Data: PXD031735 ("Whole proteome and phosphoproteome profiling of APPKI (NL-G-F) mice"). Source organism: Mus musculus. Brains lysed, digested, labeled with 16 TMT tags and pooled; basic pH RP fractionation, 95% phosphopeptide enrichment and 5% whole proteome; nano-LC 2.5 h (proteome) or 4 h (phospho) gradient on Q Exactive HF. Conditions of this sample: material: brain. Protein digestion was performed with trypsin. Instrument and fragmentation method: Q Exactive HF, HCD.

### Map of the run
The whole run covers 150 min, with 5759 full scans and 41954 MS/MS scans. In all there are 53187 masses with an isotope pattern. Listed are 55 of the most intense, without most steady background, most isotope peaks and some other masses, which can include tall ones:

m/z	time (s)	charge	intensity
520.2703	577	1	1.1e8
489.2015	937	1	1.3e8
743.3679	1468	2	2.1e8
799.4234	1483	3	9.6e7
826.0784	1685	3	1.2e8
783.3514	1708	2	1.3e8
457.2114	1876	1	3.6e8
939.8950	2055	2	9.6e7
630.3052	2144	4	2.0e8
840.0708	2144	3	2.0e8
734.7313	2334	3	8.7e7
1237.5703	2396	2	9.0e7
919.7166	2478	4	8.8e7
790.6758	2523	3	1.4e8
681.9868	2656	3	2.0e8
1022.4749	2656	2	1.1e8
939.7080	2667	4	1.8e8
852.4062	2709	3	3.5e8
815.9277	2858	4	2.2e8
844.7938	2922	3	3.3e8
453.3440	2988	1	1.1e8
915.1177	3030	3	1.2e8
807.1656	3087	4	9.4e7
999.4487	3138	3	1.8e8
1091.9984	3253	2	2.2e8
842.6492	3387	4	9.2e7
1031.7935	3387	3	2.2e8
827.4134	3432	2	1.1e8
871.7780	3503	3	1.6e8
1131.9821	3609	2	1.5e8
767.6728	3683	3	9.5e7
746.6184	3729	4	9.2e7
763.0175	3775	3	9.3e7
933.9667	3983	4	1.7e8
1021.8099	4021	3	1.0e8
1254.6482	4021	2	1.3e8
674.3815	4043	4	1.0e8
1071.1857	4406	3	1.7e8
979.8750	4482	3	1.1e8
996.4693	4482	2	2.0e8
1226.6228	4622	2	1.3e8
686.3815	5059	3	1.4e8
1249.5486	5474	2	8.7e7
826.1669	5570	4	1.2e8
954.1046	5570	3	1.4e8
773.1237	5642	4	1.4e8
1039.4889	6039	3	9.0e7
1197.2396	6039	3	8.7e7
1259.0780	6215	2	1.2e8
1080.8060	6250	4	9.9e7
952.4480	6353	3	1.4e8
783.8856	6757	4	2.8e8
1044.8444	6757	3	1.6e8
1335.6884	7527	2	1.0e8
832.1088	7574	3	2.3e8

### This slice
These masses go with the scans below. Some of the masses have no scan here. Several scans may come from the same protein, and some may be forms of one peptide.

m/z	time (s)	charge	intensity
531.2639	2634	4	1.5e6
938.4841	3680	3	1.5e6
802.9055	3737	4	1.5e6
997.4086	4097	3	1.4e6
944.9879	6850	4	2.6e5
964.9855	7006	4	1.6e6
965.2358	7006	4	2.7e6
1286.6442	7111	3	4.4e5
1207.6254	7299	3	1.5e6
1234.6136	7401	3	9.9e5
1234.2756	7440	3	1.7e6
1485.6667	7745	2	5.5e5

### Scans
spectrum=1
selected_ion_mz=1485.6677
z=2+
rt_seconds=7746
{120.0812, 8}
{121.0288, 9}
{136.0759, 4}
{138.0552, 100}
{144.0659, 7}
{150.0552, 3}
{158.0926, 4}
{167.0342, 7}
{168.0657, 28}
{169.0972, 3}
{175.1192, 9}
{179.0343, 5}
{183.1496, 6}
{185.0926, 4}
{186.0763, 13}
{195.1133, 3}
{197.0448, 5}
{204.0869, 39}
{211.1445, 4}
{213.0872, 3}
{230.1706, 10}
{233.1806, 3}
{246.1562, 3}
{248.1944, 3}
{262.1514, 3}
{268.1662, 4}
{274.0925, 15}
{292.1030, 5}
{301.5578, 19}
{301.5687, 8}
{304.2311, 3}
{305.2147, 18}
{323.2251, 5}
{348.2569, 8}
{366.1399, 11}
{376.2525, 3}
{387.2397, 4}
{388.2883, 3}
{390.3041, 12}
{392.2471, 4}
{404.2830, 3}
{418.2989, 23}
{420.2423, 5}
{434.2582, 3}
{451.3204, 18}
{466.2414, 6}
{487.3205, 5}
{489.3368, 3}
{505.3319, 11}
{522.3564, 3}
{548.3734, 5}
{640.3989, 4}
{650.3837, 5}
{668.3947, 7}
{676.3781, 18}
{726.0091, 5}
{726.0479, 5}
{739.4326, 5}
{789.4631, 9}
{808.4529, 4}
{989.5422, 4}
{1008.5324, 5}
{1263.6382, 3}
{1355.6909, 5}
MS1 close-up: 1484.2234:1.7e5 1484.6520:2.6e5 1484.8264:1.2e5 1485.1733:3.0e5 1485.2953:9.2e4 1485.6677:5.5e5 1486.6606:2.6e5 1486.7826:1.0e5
What it could be:
#1 [TMTpro]-LSYAS[Phospho]AESLETM[Oxidation]S[Phospho]EAELPLGFSR as its M+2 isotope (prob. 35%)
#2 [TMTpro]-LSYAS[Phospho]AESLET[Phospho]M[Oxidation]SEAELPLGFSR as its M+2 isotope (prob. 30%)
#3 [TMTpro]-LSYAS[Phospho]AES[Phospho]LETM[Oxidation]SEAELPLGFSR as its M+2 isotope (prob. 25%)
The fragments leave the site open.
Protein: SRC kinase signaling inhibitor 1 (Srcin1, Q9QWI6)
Peak annotations (first sequence):
mz,ion
120.0812,Imm-F
136.0759,Imm-Y
158.0926,y1-NH3
175.1192,y1
262.1514,y2
268.1662,int. PLG
305.2147,tag ion
390.3041,a1
418.2989,b1
466.2414,y4
487.3205,b2-H2O
505.3319,b2
640.3989,a3
650.3837,b3-H2O
668.3947,b3
676.3781,y6
739.4326,b4
789.4631,y7
808.4529,b5-H3PO4
989.5422,y9
1008.5324,b7-H3PO4

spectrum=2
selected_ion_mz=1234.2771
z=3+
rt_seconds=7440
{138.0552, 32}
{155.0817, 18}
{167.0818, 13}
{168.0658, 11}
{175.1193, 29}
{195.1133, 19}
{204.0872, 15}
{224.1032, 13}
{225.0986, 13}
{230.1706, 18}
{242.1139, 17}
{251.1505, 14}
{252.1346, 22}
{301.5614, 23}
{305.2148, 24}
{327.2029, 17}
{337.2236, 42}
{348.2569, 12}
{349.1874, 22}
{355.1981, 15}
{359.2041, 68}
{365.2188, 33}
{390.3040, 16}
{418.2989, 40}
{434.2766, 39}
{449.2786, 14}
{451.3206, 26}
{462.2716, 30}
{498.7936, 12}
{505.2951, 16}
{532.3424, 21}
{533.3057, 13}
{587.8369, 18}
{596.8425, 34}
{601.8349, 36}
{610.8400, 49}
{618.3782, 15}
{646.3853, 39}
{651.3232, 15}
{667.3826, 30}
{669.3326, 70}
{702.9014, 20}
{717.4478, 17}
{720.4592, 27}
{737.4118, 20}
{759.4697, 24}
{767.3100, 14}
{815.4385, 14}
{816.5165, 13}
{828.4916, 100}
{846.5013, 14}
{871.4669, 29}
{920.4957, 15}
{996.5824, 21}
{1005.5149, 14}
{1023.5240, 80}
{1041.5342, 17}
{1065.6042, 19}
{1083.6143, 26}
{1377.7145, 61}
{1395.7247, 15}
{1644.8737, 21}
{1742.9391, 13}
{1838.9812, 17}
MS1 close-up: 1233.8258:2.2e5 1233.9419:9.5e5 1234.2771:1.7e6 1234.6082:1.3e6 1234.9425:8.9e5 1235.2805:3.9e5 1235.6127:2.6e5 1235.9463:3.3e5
What it could be:
#1 [TMTpro]-LNNLSPAS[Phospho]HLASSSPPPGLPSGLPSGLPSGS[Phospho]PSR as its M+1 isotope (prob. 85%)
#2 [TMTpro]-LNNLSPAS[Phospho]HLASSSPPPGLPSGLPSGLPS[Phospho]GSPSR as its M+1 isotope (prob. 5%)
#3 [TMTpro]-LNNLS[Phospho]PASHLASSSPPPGLPSGLPSGLPSGS[Phospho]PSR as its M+1 isotope (prob. 5%)
The fragments leave the site open.
Protein: SRC kinase signaling inhibitor 1 (Srcin1, Q9QWI6)
Peak annotations (first sequence):
mz,ion
155.0817,int. PG
175.1193,y1
195.1133,int. PP
224.1032,int. PSG-H2O
242.1139,int. PSG
251.1505,int. HL
252.1346,int. PPG
305.2148,tag ion
349.1874,int. PPPG
355.1981,int. GLPS
359.2041,y3
365.2188,int. PPGL
390.3040,a1
418.2989,b1
462.2716,int. PPPGL
532.3424,b2
610.8400,b9-H3PO4 2+
646.3853,b3
667.3826,b10-H3PO4 2+
669.3326,y7-H3PO4
702.9014,b11-H3PO4 2+
759.4697,b4
767.3100,y7
828.4916,b5-H2O
846.5013,b5
871.4669,y19-H3PO4 2+
996.5824,b7-H2O
1023.5240,y11-H3PO4
1083.6143,b8-H3PO4
1377.7145,y15-H3PO4
1644.8737,y18-H3PO4
1838.9812,y20-H3PO4

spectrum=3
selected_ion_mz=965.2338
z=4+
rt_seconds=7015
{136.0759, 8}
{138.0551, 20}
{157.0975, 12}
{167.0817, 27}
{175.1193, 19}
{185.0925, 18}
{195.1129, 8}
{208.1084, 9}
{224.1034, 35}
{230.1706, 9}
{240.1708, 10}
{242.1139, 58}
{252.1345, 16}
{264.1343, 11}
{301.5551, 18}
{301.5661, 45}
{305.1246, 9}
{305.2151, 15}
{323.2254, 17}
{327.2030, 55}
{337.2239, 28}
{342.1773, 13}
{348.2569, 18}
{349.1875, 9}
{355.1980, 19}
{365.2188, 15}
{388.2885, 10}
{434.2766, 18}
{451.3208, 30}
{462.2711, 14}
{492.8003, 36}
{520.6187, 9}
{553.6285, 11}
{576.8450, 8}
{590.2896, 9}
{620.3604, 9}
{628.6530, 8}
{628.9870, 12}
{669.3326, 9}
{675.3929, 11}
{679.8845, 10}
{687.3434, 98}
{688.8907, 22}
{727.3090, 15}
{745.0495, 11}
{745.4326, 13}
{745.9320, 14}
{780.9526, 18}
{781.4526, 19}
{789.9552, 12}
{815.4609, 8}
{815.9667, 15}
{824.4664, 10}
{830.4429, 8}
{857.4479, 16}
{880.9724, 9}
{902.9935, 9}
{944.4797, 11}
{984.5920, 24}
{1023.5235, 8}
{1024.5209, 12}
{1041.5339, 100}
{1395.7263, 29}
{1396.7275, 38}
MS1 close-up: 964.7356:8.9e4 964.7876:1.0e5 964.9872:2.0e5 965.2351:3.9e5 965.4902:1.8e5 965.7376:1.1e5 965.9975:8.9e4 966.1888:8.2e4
What it could be:
#1 [TMTpro]-RLNNLS[Phospho]PASHLASSS[Phospho]PPPGLPSGLPSGLPSGSPSR as its M+2 isotope (prob. 75%)
#2 [TMTpro]-RLNNLS[Phospho]PASHLASS[Phospho]SPPPGLPSGLPSGLPSGSPSR as its M+2 isotope (prob. 15%)
The fragments leave the site open.
Protein: SRC kinase signaling inhibitor 1 (Srcin1, Q9QWI6)
Peak annotations (first sequence):
mz,ion
175.1193,y1
224.1034,int. PSG-H2O
242.1139,int. PSG
252.1345,y5 2+
305.2151,tag ion
342.1773,y3-NH3
349.1875,int. PPPG
355.1980,int. GLPS
365.2188,int. PPGL
462.2711,int. PPPGL
492.8003,b6-H3PO4 2+
553.6285,b12 3+
576.8450,b8-H3PO4 2+
590.2896,y6
620.3604,b9-H3PO4 2+
669.3326,y7-H2O
687.3434,y7
688.8907,b10-H3PO4 2+
745.4326,b11-H3PO4 2+
745.9320,b11-H3PO4 2+ isotope
780.9526,b12-H3PO4 2+
781.4526,b12-H3PO4 2+ isotope
824.4664,b13-H3PO4 2+
857.4479,y9
944.4797,y10
984.5920,b6-H3PO4
1023.5235,y11-H2O
1024.5209,y11-H2O isotope
1041.5339,y11
1395.7263,y15
1396.7275,y15 isotope

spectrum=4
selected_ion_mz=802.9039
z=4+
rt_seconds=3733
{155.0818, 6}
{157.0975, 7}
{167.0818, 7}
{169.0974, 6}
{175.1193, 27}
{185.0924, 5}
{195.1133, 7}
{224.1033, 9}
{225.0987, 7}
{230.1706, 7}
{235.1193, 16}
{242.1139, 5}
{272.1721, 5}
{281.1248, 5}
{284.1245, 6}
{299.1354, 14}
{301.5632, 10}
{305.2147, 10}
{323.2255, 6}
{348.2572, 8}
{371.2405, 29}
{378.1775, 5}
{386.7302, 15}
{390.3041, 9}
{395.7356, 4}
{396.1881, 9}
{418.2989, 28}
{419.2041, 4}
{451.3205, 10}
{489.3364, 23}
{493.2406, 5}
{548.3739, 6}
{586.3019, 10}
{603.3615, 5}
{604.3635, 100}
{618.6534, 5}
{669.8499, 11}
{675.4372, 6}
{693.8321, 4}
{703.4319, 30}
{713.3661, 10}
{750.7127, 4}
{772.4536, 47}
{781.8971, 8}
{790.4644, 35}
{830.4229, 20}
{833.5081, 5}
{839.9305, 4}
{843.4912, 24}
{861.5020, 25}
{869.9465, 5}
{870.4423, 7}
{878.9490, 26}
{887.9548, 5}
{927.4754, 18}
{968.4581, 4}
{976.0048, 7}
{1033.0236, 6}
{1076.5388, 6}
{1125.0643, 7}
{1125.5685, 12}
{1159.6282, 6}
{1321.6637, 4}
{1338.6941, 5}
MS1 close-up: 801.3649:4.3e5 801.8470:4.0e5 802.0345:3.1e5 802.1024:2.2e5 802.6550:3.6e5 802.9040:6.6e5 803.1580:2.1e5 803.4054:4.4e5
What it could be:
#1 [TMTpro]-LADVSAPSGGPPPPHSPYSGPPSRGS[Phospho]PVR as its M+1 isotope (prob. 70%)
#2 [TMTpro]-LADVSAPSGGPPPPHSPYSGPPS[Phospho]RGSPVR as its M+1 isotope (prob. 15%)
#3 [TMTpro]-LADVSAPSGGPPPPHSPYS[Phospho]GPPSRGSPVR as its M+1 isotope (prob. 10%)
The fragments leave the site open.
Protein: SRC kinase signaling inhibitor 1 (Srcin1, Q9QWI6)
Peak annotations (first sequence):
mz,ion
155.0818,int. GP
157.0975,int. PS-CO
167.0818,int. PS-H2O
169.0974,int. AP
175.1193,y1
185.0924,int. PS
195.1133,int. PP
224.1033,int. PSG-H2O
225.0987,int. HS
235.1193,int. PH
242.1139,int. PSG
299.1354,int. PSGG
305.2147,tag ion
371.2405,y3
390.3041,a1
396.1881,int. PSGGP
418.2989,b1
419.2041,int. PPHS
489.3364,b2
493.2406,int. PSGGPP
604.3635,b3
669.8499,y13-H3PO4 2+
675.4372,a4
703.4319,b4
713.3661,y14-H3PO4 2+
772.4536,b5-H2O
781.8971,y15-H3PO4 2+
790.4644,b5
830.4229,y16-H3PO4 2+
833.5081,a6
843.4912,b6-H2O
861.5020,b6
878.9490,y17-H3PO4 2+
927.4754,y18-H3PO4 2+
976.0048,y19-H3PO4 2+
1033.0236,y21-H3PO4 2+
1076.5388,y22-H3PO4 2+
1125.0643,y23-H3PO4 2+
1125.5685,y23-H3PO4 2+ isotope
1159.6282,b10
1338.6941,y13-H3PO4

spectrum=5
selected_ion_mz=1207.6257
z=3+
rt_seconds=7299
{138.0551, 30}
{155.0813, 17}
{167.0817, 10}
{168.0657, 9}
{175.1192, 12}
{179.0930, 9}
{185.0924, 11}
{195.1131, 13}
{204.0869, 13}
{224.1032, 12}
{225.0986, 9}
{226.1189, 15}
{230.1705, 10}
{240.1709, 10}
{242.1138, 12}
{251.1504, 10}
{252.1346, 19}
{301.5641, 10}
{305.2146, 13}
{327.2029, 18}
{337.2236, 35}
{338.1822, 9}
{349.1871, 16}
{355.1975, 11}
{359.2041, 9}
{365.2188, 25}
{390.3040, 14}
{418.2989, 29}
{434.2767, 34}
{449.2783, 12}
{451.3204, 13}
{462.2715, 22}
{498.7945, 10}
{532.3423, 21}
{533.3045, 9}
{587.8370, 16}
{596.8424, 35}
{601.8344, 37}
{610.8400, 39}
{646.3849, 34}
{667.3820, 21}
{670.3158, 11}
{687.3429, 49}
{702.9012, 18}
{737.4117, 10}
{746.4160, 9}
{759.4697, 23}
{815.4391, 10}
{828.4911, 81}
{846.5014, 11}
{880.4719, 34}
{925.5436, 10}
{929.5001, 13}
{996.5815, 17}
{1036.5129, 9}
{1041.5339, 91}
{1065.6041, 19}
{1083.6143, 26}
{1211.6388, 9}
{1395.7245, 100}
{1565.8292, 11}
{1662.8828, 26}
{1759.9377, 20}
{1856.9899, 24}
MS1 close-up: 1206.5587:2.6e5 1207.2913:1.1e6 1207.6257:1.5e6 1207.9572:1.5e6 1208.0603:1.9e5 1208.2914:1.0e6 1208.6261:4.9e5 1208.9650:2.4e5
What it could be:
#1 [TMTpro]-LNNLS[Phospho]PASHLASSSPPPGLPSGLPSGLPSGSPSR as its M+1 isotope (prob. 90%)
#2 [TMTpro]-LNNLSPAS[Phospho]HLASSSPPPGLPSGLPSGLPSGSPSR as its M+1 isotope (prob. 5%)
The fragments leave the site open.
Protein: SRC kinase signaling inhibitor 1 (Srcin1, Q9QWI6)
Peak annotations (first sequence):
mz,ion
155.0813,int. PG
167.0817,int. SP-H2O
175.1192,y1
185.0924,int. SP
195.1131,int. PP
224.1032,int. PSG-H2O
225.0986,int. SH
242.1138,int. PSG
251.1504,int. HL
252.1346,y5 2+
305.2146,tag ion
338.1822,int. SHL
349.1871,int. PPPG
355.1975,int. GLPS
359.2041,y3
365.2188,int. PPGL
390.3040,a1
418.2989,b1
462.2715,int. PPPGL
532.3423,b2
610.8400,b9-H3PO4 2+
646.3849,b3
667.3820,b10-H3PO4 2+
670.3158,y7-NH3
687.3429,y7
702.9012,b11-H3PO4 2+
746.4160,b12-H3PO4 2+
759.4697,b4
828.4911,b5-H3PO4
880.4719,y19 2+
925.5436,b6-H3PO4
996.5815,b7-H3PO4
1041.5339,y11
1083.6143,b8-H3PO4
1211.6388,y13
1395.7245,y15
1565.8292,y17
1662.8828,y18
1759.9377,y19
1856.9899,y20

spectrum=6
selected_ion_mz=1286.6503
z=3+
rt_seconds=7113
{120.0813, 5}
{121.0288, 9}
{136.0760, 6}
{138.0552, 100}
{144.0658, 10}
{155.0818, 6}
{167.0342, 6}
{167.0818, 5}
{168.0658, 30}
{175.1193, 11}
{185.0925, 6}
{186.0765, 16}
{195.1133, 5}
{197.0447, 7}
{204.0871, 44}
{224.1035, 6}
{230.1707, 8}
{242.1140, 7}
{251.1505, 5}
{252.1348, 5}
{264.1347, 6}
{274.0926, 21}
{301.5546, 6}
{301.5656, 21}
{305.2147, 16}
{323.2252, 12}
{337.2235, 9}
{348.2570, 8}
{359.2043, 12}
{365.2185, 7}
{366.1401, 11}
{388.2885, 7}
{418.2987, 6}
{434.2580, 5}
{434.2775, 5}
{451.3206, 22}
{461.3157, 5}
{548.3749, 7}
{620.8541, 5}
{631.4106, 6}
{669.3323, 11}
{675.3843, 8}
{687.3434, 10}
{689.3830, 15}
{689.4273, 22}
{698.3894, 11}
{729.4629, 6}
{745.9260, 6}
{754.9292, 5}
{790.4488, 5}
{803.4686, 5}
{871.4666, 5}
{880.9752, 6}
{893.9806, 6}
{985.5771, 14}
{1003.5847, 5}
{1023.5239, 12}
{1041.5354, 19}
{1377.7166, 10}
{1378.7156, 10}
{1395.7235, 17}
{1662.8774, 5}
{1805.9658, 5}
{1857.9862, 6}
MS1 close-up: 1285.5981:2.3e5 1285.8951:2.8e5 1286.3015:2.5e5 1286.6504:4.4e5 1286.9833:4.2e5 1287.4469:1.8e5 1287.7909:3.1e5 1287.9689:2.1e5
What it could be:
#1 [TMTpro]-RLN[Deamidated]NLS[Phospho]PAS[Phospho]HLASSSPPPGLPSGLPSGLPSGSPSR as its M+1 isotope (prob. 85%)
Protein: SRC kinase signaling inhibitor 1 (Srcin1, Q9QWI6)
Peak annotations:
mz,ion
175.1193,y1
224.1035,int. PSG-H2O
242.1140,int. PSG
252.1348,y5 2+
305.2147,tag ion
359.2043,y3
365.2185,int. PPGL
461.3157,b1
669.3323,y7-H2O
687.3434,y7
689.4273,b3
803.4686,b4
871.4666,y19-H2O 2+
985.5771,b6-H3PO4
1023.5239,y11-H2O
1041.5354,y11
1377.7166,y15-H2O
1378.7156,y15-H2O isotope
1395.7235,y15
1662.8774,y18

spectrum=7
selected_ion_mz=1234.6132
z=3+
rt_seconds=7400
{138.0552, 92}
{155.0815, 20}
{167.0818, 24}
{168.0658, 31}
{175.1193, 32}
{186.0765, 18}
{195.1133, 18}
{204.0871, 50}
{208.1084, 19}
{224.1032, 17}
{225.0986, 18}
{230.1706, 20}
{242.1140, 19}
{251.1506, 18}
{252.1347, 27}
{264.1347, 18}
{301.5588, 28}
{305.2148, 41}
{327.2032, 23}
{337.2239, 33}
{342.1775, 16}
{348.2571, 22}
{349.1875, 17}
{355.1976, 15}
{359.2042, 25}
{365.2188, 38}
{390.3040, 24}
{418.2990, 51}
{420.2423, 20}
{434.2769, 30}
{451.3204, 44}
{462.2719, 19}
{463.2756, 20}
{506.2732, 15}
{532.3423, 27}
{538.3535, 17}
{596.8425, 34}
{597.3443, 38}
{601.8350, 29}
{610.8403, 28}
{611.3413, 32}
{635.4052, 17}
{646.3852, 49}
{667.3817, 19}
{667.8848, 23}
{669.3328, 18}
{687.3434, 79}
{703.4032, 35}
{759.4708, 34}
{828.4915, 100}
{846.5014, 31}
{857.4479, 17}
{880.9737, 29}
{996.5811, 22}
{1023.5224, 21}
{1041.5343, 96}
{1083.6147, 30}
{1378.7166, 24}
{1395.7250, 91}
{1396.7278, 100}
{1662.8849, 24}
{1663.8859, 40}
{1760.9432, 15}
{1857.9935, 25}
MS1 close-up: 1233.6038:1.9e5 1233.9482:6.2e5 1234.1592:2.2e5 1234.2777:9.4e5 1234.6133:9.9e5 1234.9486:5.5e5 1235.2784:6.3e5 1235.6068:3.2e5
What it could be:
#1 [TMTpro]-LNNLS[Phospho]PASHLASSS[Phospho]PPPGLPSGLPSGLPSGSPSR as its M+2 isotope (prob. 45%)
#2 [TMTpro]-LNNLSPAS[Phospho]HLASSS[Phospho]PPPGLPSGLPSGLPSGSPSR as its M+2 isotope (prob. 15%)
#3 [TMTpro]-LNNLS[Phospho]PASHLASS[Phospho]SPPPGLPSGLPSGLPSGSPSR as its M+2 isotope (prob. 15%)
#4 [TMTpro]-LNNLS[Phospho]PASHLAS[Phospho]SSPPPGLPSGLPSGLPSGSPSR as its M+2 isotope (prob. 10%)
The fragments leave the site open.
Protein: SRC kinase signaling inhibitor 1 (Srcin1, Q9QWI6)
Peak annotations (first sequence):
mz,ion
155.0815,int. PG
175.1193,y1
195.1133,int. PP
224.1032,int. PSG-H2O
225.0986,int. SH
242.1140,int. PSG
251.1506,int. HL
252.1347,y5 2+
305.2148,tag ion
342.1775,y3-NH3
349.1875,int. PPPG
355.1976,int. GLPS
359.2042,y3
365.2188,int. PPGL
390.3040,a1
418.2990,b1
462.2719,int. PPPGL
506.2732,int. PASHL
532.3423,b2
610.8403,b9-H3PO4 2+
611.3413,b9-H3PO4 2+ isotope
646.3852,b3
667.3817,b10-H3PO4 2+
667.8848,b10-H3PO4 2+ isotope
669.3328,y7-H2O
687.3434,y7
759.4708,b4
828.4915,b5-H3PO4
857.4479,y9
996.5811,b7-H3PO4
1023.5224,b6
1041.5343,y11
1083.6147,b8-H3PO4
1395.7250,y15
1396.7278,y15 isotope
1662.8849,y18
1663.8859,y18 isotope

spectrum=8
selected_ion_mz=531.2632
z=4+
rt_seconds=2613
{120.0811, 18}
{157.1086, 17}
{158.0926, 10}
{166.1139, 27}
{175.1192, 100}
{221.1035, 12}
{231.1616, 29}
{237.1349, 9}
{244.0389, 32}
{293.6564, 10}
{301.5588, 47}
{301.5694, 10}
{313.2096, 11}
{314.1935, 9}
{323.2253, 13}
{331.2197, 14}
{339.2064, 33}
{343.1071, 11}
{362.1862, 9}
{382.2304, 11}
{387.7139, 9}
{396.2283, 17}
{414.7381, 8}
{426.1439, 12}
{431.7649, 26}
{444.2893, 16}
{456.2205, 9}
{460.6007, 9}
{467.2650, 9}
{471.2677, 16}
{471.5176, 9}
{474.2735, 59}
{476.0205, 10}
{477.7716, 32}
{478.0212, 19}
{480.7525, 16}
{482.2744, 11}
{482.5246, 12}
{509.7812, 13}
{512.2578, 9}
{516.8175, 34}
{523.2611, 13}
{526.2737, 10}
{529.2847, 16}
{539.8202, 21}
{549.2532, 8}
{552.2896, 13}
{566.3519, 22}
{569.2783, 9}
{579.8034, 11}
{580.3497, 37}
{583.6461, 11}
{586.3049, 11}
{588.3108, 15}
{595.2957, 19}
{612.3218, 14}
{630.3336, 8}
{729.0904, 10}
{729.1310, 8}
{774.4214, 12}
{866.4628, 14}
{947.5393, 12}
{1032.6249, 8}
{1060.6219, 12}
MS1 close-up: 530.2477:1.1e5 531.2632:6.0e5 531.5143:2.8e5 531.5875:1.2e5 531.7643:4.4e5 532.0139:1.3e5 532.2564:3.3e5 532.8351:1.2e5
What it could be:
#1 [TMTpro]-RFS[Phospho]NVGLVHTS[Phospho]ERR (prob. 85%)
#2 [TMTpro]-RFS[Phospho]NVGLVHT[Phospho]SERR (prob. 10%)
The fragments leave the site open.
Protein: SRC kinase signaling inhibitor 1 (Srcin1, Q9QWI6)
Peak annotations (first sequence):
mz,ion
120.0811,Imm-F
157.1086,y1-H2O
158.0926,y1-NH3
166.1139,y2 2+
175.1192,y1
231.1616,b1 2+
313.2096,y2-H2O
314.1935,y2-NH3
331.2197,y2
339.2064,b3-H3PO4 2+
396.2283,b4-H3PO4 2+
474.2735,b6-H3PO4 2+
523.2611,b6 2+
529.2847,y4-H3PO4
579.8034,b7 2+
580.3497,b8-H3PO4 2+
630.3336,y5-H3PO4
866.4628,y7-H3PO4
947.5393,b6-H3PO4
1060.6219,b7-H3PO4

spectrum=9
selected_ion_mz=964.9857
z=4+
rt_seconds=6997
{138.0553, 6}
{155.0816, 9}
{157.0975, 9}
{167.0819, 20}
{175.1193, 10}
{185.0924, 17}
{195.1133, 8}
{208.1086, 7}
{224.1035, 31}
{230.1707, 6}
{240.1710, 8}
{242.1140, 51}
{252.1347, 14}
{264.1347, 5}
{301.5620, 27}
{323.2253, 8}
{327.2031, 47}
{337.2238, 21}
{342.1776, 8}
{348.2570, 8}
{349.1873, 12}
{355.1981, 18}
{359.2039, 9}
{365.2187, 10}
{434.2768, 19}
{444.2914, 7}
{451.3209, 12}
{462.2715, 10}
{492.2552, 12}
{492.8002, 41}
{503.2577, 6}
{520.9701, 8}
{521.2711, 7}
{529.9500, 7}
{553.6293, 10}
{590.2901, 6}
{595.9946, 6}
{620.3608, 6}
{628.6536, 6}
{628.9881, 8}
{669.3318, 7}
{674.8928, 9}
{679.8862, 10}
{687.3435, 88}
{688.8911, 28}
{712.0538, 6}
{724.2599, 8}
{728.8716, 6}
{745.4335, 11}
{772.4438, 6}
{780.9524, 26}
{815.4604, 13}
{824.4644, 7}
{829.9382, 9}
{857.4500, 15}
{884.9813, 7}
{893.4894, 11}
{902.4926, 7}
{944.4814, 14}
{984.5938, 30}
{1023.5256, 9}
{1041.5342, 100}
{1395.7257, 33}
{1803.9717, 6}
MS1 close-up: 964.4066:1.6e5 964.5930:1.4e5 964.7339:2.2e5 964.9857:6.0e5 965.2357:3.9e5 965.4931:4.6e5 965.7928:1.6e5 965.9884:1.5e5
What it could be:
#1 [TMTpro]-RLNNLS[Phospho]PASHLASSS[Phospho]PPPGLPSGLPSGLPSGSPSR as its M+1 isotope (prob. 75%)
#2 [TMTpro]-RLNNLS[Phospho]PASHLASS[Phospho]SPPPGLPSGLPSGLPSGSPSR as its M+1 isotope (prob. 15%)
The fragments leave the site open.
Protein: SRC kinase signaling inhibitor 1 (Srcin1, Q9QWI6)
Peak annotations (first sequence):
mz,ion
155.0816,int. PG
157.0975,int. PS-CO
167.0819,int. PS-H2O
175.1193,y1
185.0924,int. PS
195.1133,int. PP
224.1035,int. PSG-H2O
242.1140,int. PSG
252.1347,y5 2+
342.1776,y3-NH3
349.1873,int. PPPG
355.1981,int. GLPS
359.2039,y3
365.2187,int. PPGL
462.2715,int. PPPGL
492.2552,b10 3+
492.8002,b6-H3PO4 2+
503.2577,y5
521.2711,y11 2+
529.9500,b11 3+
553.6293,b12 3+
590.2901,y6
620.3608,b9-H3PO4 2+
669.3318,y7-H2O
687.3435,y7
688.8911,b10-H3PO4 2+
728.8716,b10-H2O 2+
745.4335,b11-H3PO4 2+
780.9524,b12-H3PO4 2+
824.4644,b13-H3PO4 2+
829.9382,b12 2+
857.4500,y9
944.4814,y10
984.5938,b6-H3PO4
1023.5256,y11-H2O
1041.5342,y11
1395.7257,y15

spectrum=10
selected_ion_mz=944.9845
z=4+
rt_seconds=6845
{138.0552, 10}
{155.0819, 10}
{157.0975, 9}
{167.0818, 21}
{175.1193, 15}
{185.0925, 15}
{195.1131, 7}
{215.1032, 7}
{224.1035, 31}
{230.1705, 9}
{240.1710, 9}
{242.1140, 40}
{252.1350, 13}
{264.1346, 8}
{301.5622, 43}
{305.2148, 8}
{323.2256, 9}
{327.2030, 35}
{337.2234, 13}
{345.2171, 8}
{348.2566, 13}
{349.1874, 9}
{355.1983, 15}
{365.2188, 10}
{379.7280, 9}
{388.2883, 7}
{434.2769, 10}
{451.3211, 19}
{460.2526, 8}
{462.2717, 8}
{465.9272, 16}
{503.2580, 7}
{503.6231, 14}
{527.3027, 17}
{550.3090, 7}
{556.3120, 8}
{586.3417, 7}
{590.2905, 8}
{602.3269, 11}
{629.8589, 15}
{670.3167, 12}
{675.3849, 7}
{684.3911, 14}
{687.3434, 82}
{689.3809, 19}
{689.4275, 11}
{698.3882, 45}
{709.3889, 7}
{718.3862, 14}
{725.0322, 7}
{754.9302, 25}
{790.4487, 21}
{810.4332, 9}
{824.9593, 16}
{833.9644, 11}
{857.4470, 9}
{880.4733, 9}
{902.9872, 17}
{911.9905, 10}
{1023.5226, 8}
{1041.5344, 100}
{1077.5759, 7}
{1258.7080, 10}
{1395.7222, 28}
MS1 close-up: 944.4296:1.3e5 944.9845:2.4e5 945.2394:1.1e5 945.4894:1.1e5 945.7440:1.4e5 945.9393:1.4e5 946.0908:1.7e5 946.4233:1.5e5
What it could be:
#1 [TMTpro]-RLN[Deamidated]NLS[Phospho]PASHLASSSPPPGLPSGLPSGLPSGSPSR (prob. 90%)
Protein: SRC kinase signaling inhibitor 1 (Srcin1, Q9QWI6)
Peak annotations:
mz,ion
175.1193,y1
224.1035,int. PSG-H2O
242.1140,int. PSG
252.1350,y5 2+
305.2148,tag ion
345.2171,b3 2+
349.1874,int. PPPG
355.1983,int. GLPS
365.2188,int. PPGL
462.2717,int. PPPGL
503.2580,y5
590.2905,y6
670.3167,y7-NH3
687.3434,y7
689.3809,b10-H3PO4 2+
689.4275,b3
824.9593,b13-H3PO4 2+
857.4470,y9
880.4733,y19 2+
911.9905,b15-H3PO4 2+
1023.5226,y11-H2O
1041.5344,y11
1395.7222,y15

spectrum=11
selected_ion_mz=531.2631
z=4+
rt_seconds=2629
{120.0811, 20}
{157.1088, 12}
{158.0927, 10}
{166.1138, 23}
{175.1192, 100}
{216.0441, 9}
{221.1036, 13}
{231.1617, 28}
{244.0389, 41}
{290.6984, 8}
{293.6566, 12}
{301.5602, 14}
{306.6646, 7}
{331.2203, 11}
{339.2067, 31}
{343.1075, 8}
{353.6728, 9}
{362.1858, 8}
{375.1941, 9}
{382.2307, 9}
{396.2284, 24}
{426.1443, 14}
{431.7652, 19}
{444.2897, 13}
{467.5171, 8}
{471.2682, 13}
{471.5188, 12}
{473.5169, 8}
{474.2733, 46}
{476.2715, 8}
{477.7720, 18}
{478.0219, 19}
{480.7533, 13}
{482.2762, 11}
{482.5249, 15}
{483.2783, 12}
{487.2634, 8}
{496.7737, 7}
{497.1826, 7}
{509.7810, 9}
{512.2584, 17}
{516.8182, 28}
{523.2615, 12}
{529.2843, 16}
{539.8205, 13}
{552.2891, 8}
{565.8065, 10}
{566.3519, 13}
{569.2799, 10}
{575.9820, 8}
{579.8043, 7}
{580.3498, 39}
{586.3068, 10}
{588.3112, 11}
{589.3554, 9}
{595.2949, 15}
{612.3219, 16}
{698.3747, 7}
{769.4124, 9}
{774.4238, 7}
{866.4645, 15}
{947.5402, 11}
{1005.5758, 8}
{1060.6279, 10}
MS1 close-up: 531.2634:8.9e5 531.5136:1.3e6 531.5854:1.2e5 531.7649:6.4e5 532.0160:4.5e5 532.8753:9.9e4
The same precursor as scan 8 and at about the same time. The peaks in common include scan 8's b1 2+, b6 2+, b7 2+, y1, y2 and y2 2+.
What it could be:
#1 [TMTpro]-RFS[Phospho]NVGLVHTS[Phospho]ERR (prob. 90%)
#2 [TMTpro]-RFS[Phospho]NVGLVHT[Phospho]SERR (prob. 10%)
The fragments leave the site open.
Protein: SRC kinase signaling inhibitor 1 (Srcin1, Q9QWI6)
Peak annotations (first sequence):
mz,ion
120.0811,Imm-F
157.1088,y1-H2O
158.0927,y1-NH3
166.1138,y2 2+
175.1192,y1
231.1617,b1 2+
331.2203,y2
339.2067,b3-H3PO4 2+
396.2284,b4-H3PO4 2+
474.2733,b6-H3PO4 2+
523.2615,b6 2+
529.2843,y4-H3PO4
579.8043,b7 2+
580.3498,b8-H3PO4 2+
866.4645,y7-H3PO4
947.5402,b6-H3PO4
1060.6279,b7-H3PO4

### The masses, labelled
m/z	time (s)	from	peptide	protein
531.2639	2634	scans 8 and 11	[TMTpro]-RFS[Phospho]NVGLVHTS[Phospho]ERR (site uncertain)	Srcin1
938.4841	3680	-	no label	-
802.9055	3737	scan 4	[TMTpro]-LADVSAPSGGPPPPHSPYSGPPSRGS[Phospho]PVR as its M+1 isotope (site uncertain)	Srcin1
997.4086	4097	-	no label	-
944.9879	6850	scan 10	[TMTpro]-RLN[Deamidated]NLS[Phospho]PASHLASSSPPPGLPSGLPSGLPSGSPSR	Srcin1
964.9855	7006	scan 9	[TMTpro]-RLNNLS[Phospho]PASHLASSS[Phospho]PPPGLPSGLPSGLPSGSPSR as its M+1 isotope (site uncertain)	Srcin1
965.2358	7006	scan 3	[TMTpro]-RLNNLS[Phospho]PASHLASSS[Phospho]PPPGLPSGLPSGLPSGSPSR as its M+2 isotope (site uncertain)	Srcin1
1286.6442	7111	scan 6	[TMTpro]-RLN[Deamidated]NLS[Phospho]PAS[Phospho]HLASSSPPPGLPSGLPSGLPSGSPSR as its M+1 isotope	Srcin1
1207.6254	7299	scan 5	[TMTpro]-LNNLS[Phospho]PASHLASSSPPPGLPSGLPSGLPSGSPSR as its M+1 isotope (site uncertain)	Srcin1
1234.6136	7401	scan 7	[TMTpro]-LNNLS[Phospho]PASHLASSS[Phospho]PPPGLPSGLPSGLPSGSPSR as its M+2 isotope (site uncertain)	Srcin1
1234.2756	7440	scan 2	[TMTpro]-LNNLSPAS[Phospho]HLASSSPPPGLPSGLPSGLPSGS[Phospho]PSR as its M+1 isotope (site uncertain)	Srcin1
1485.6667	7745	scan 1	[TMTpro]-LSYAS[Phospho]AESLETM[Oxidation]S[Phospho]EAELPLGFSR as its M+2 isotope (site uncertain)	Srcin1

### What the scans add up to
- Scans 1, 2, 3, 4, 5, 6, 7, 8, 9, 10 and 11: 5 peptides of SRC kinase signaling inhibitor 1 (Srcin1, Q9QWI6). These scans cover residues 77-90, 204-226, 361-395 and 544-572 of its 1250 residues.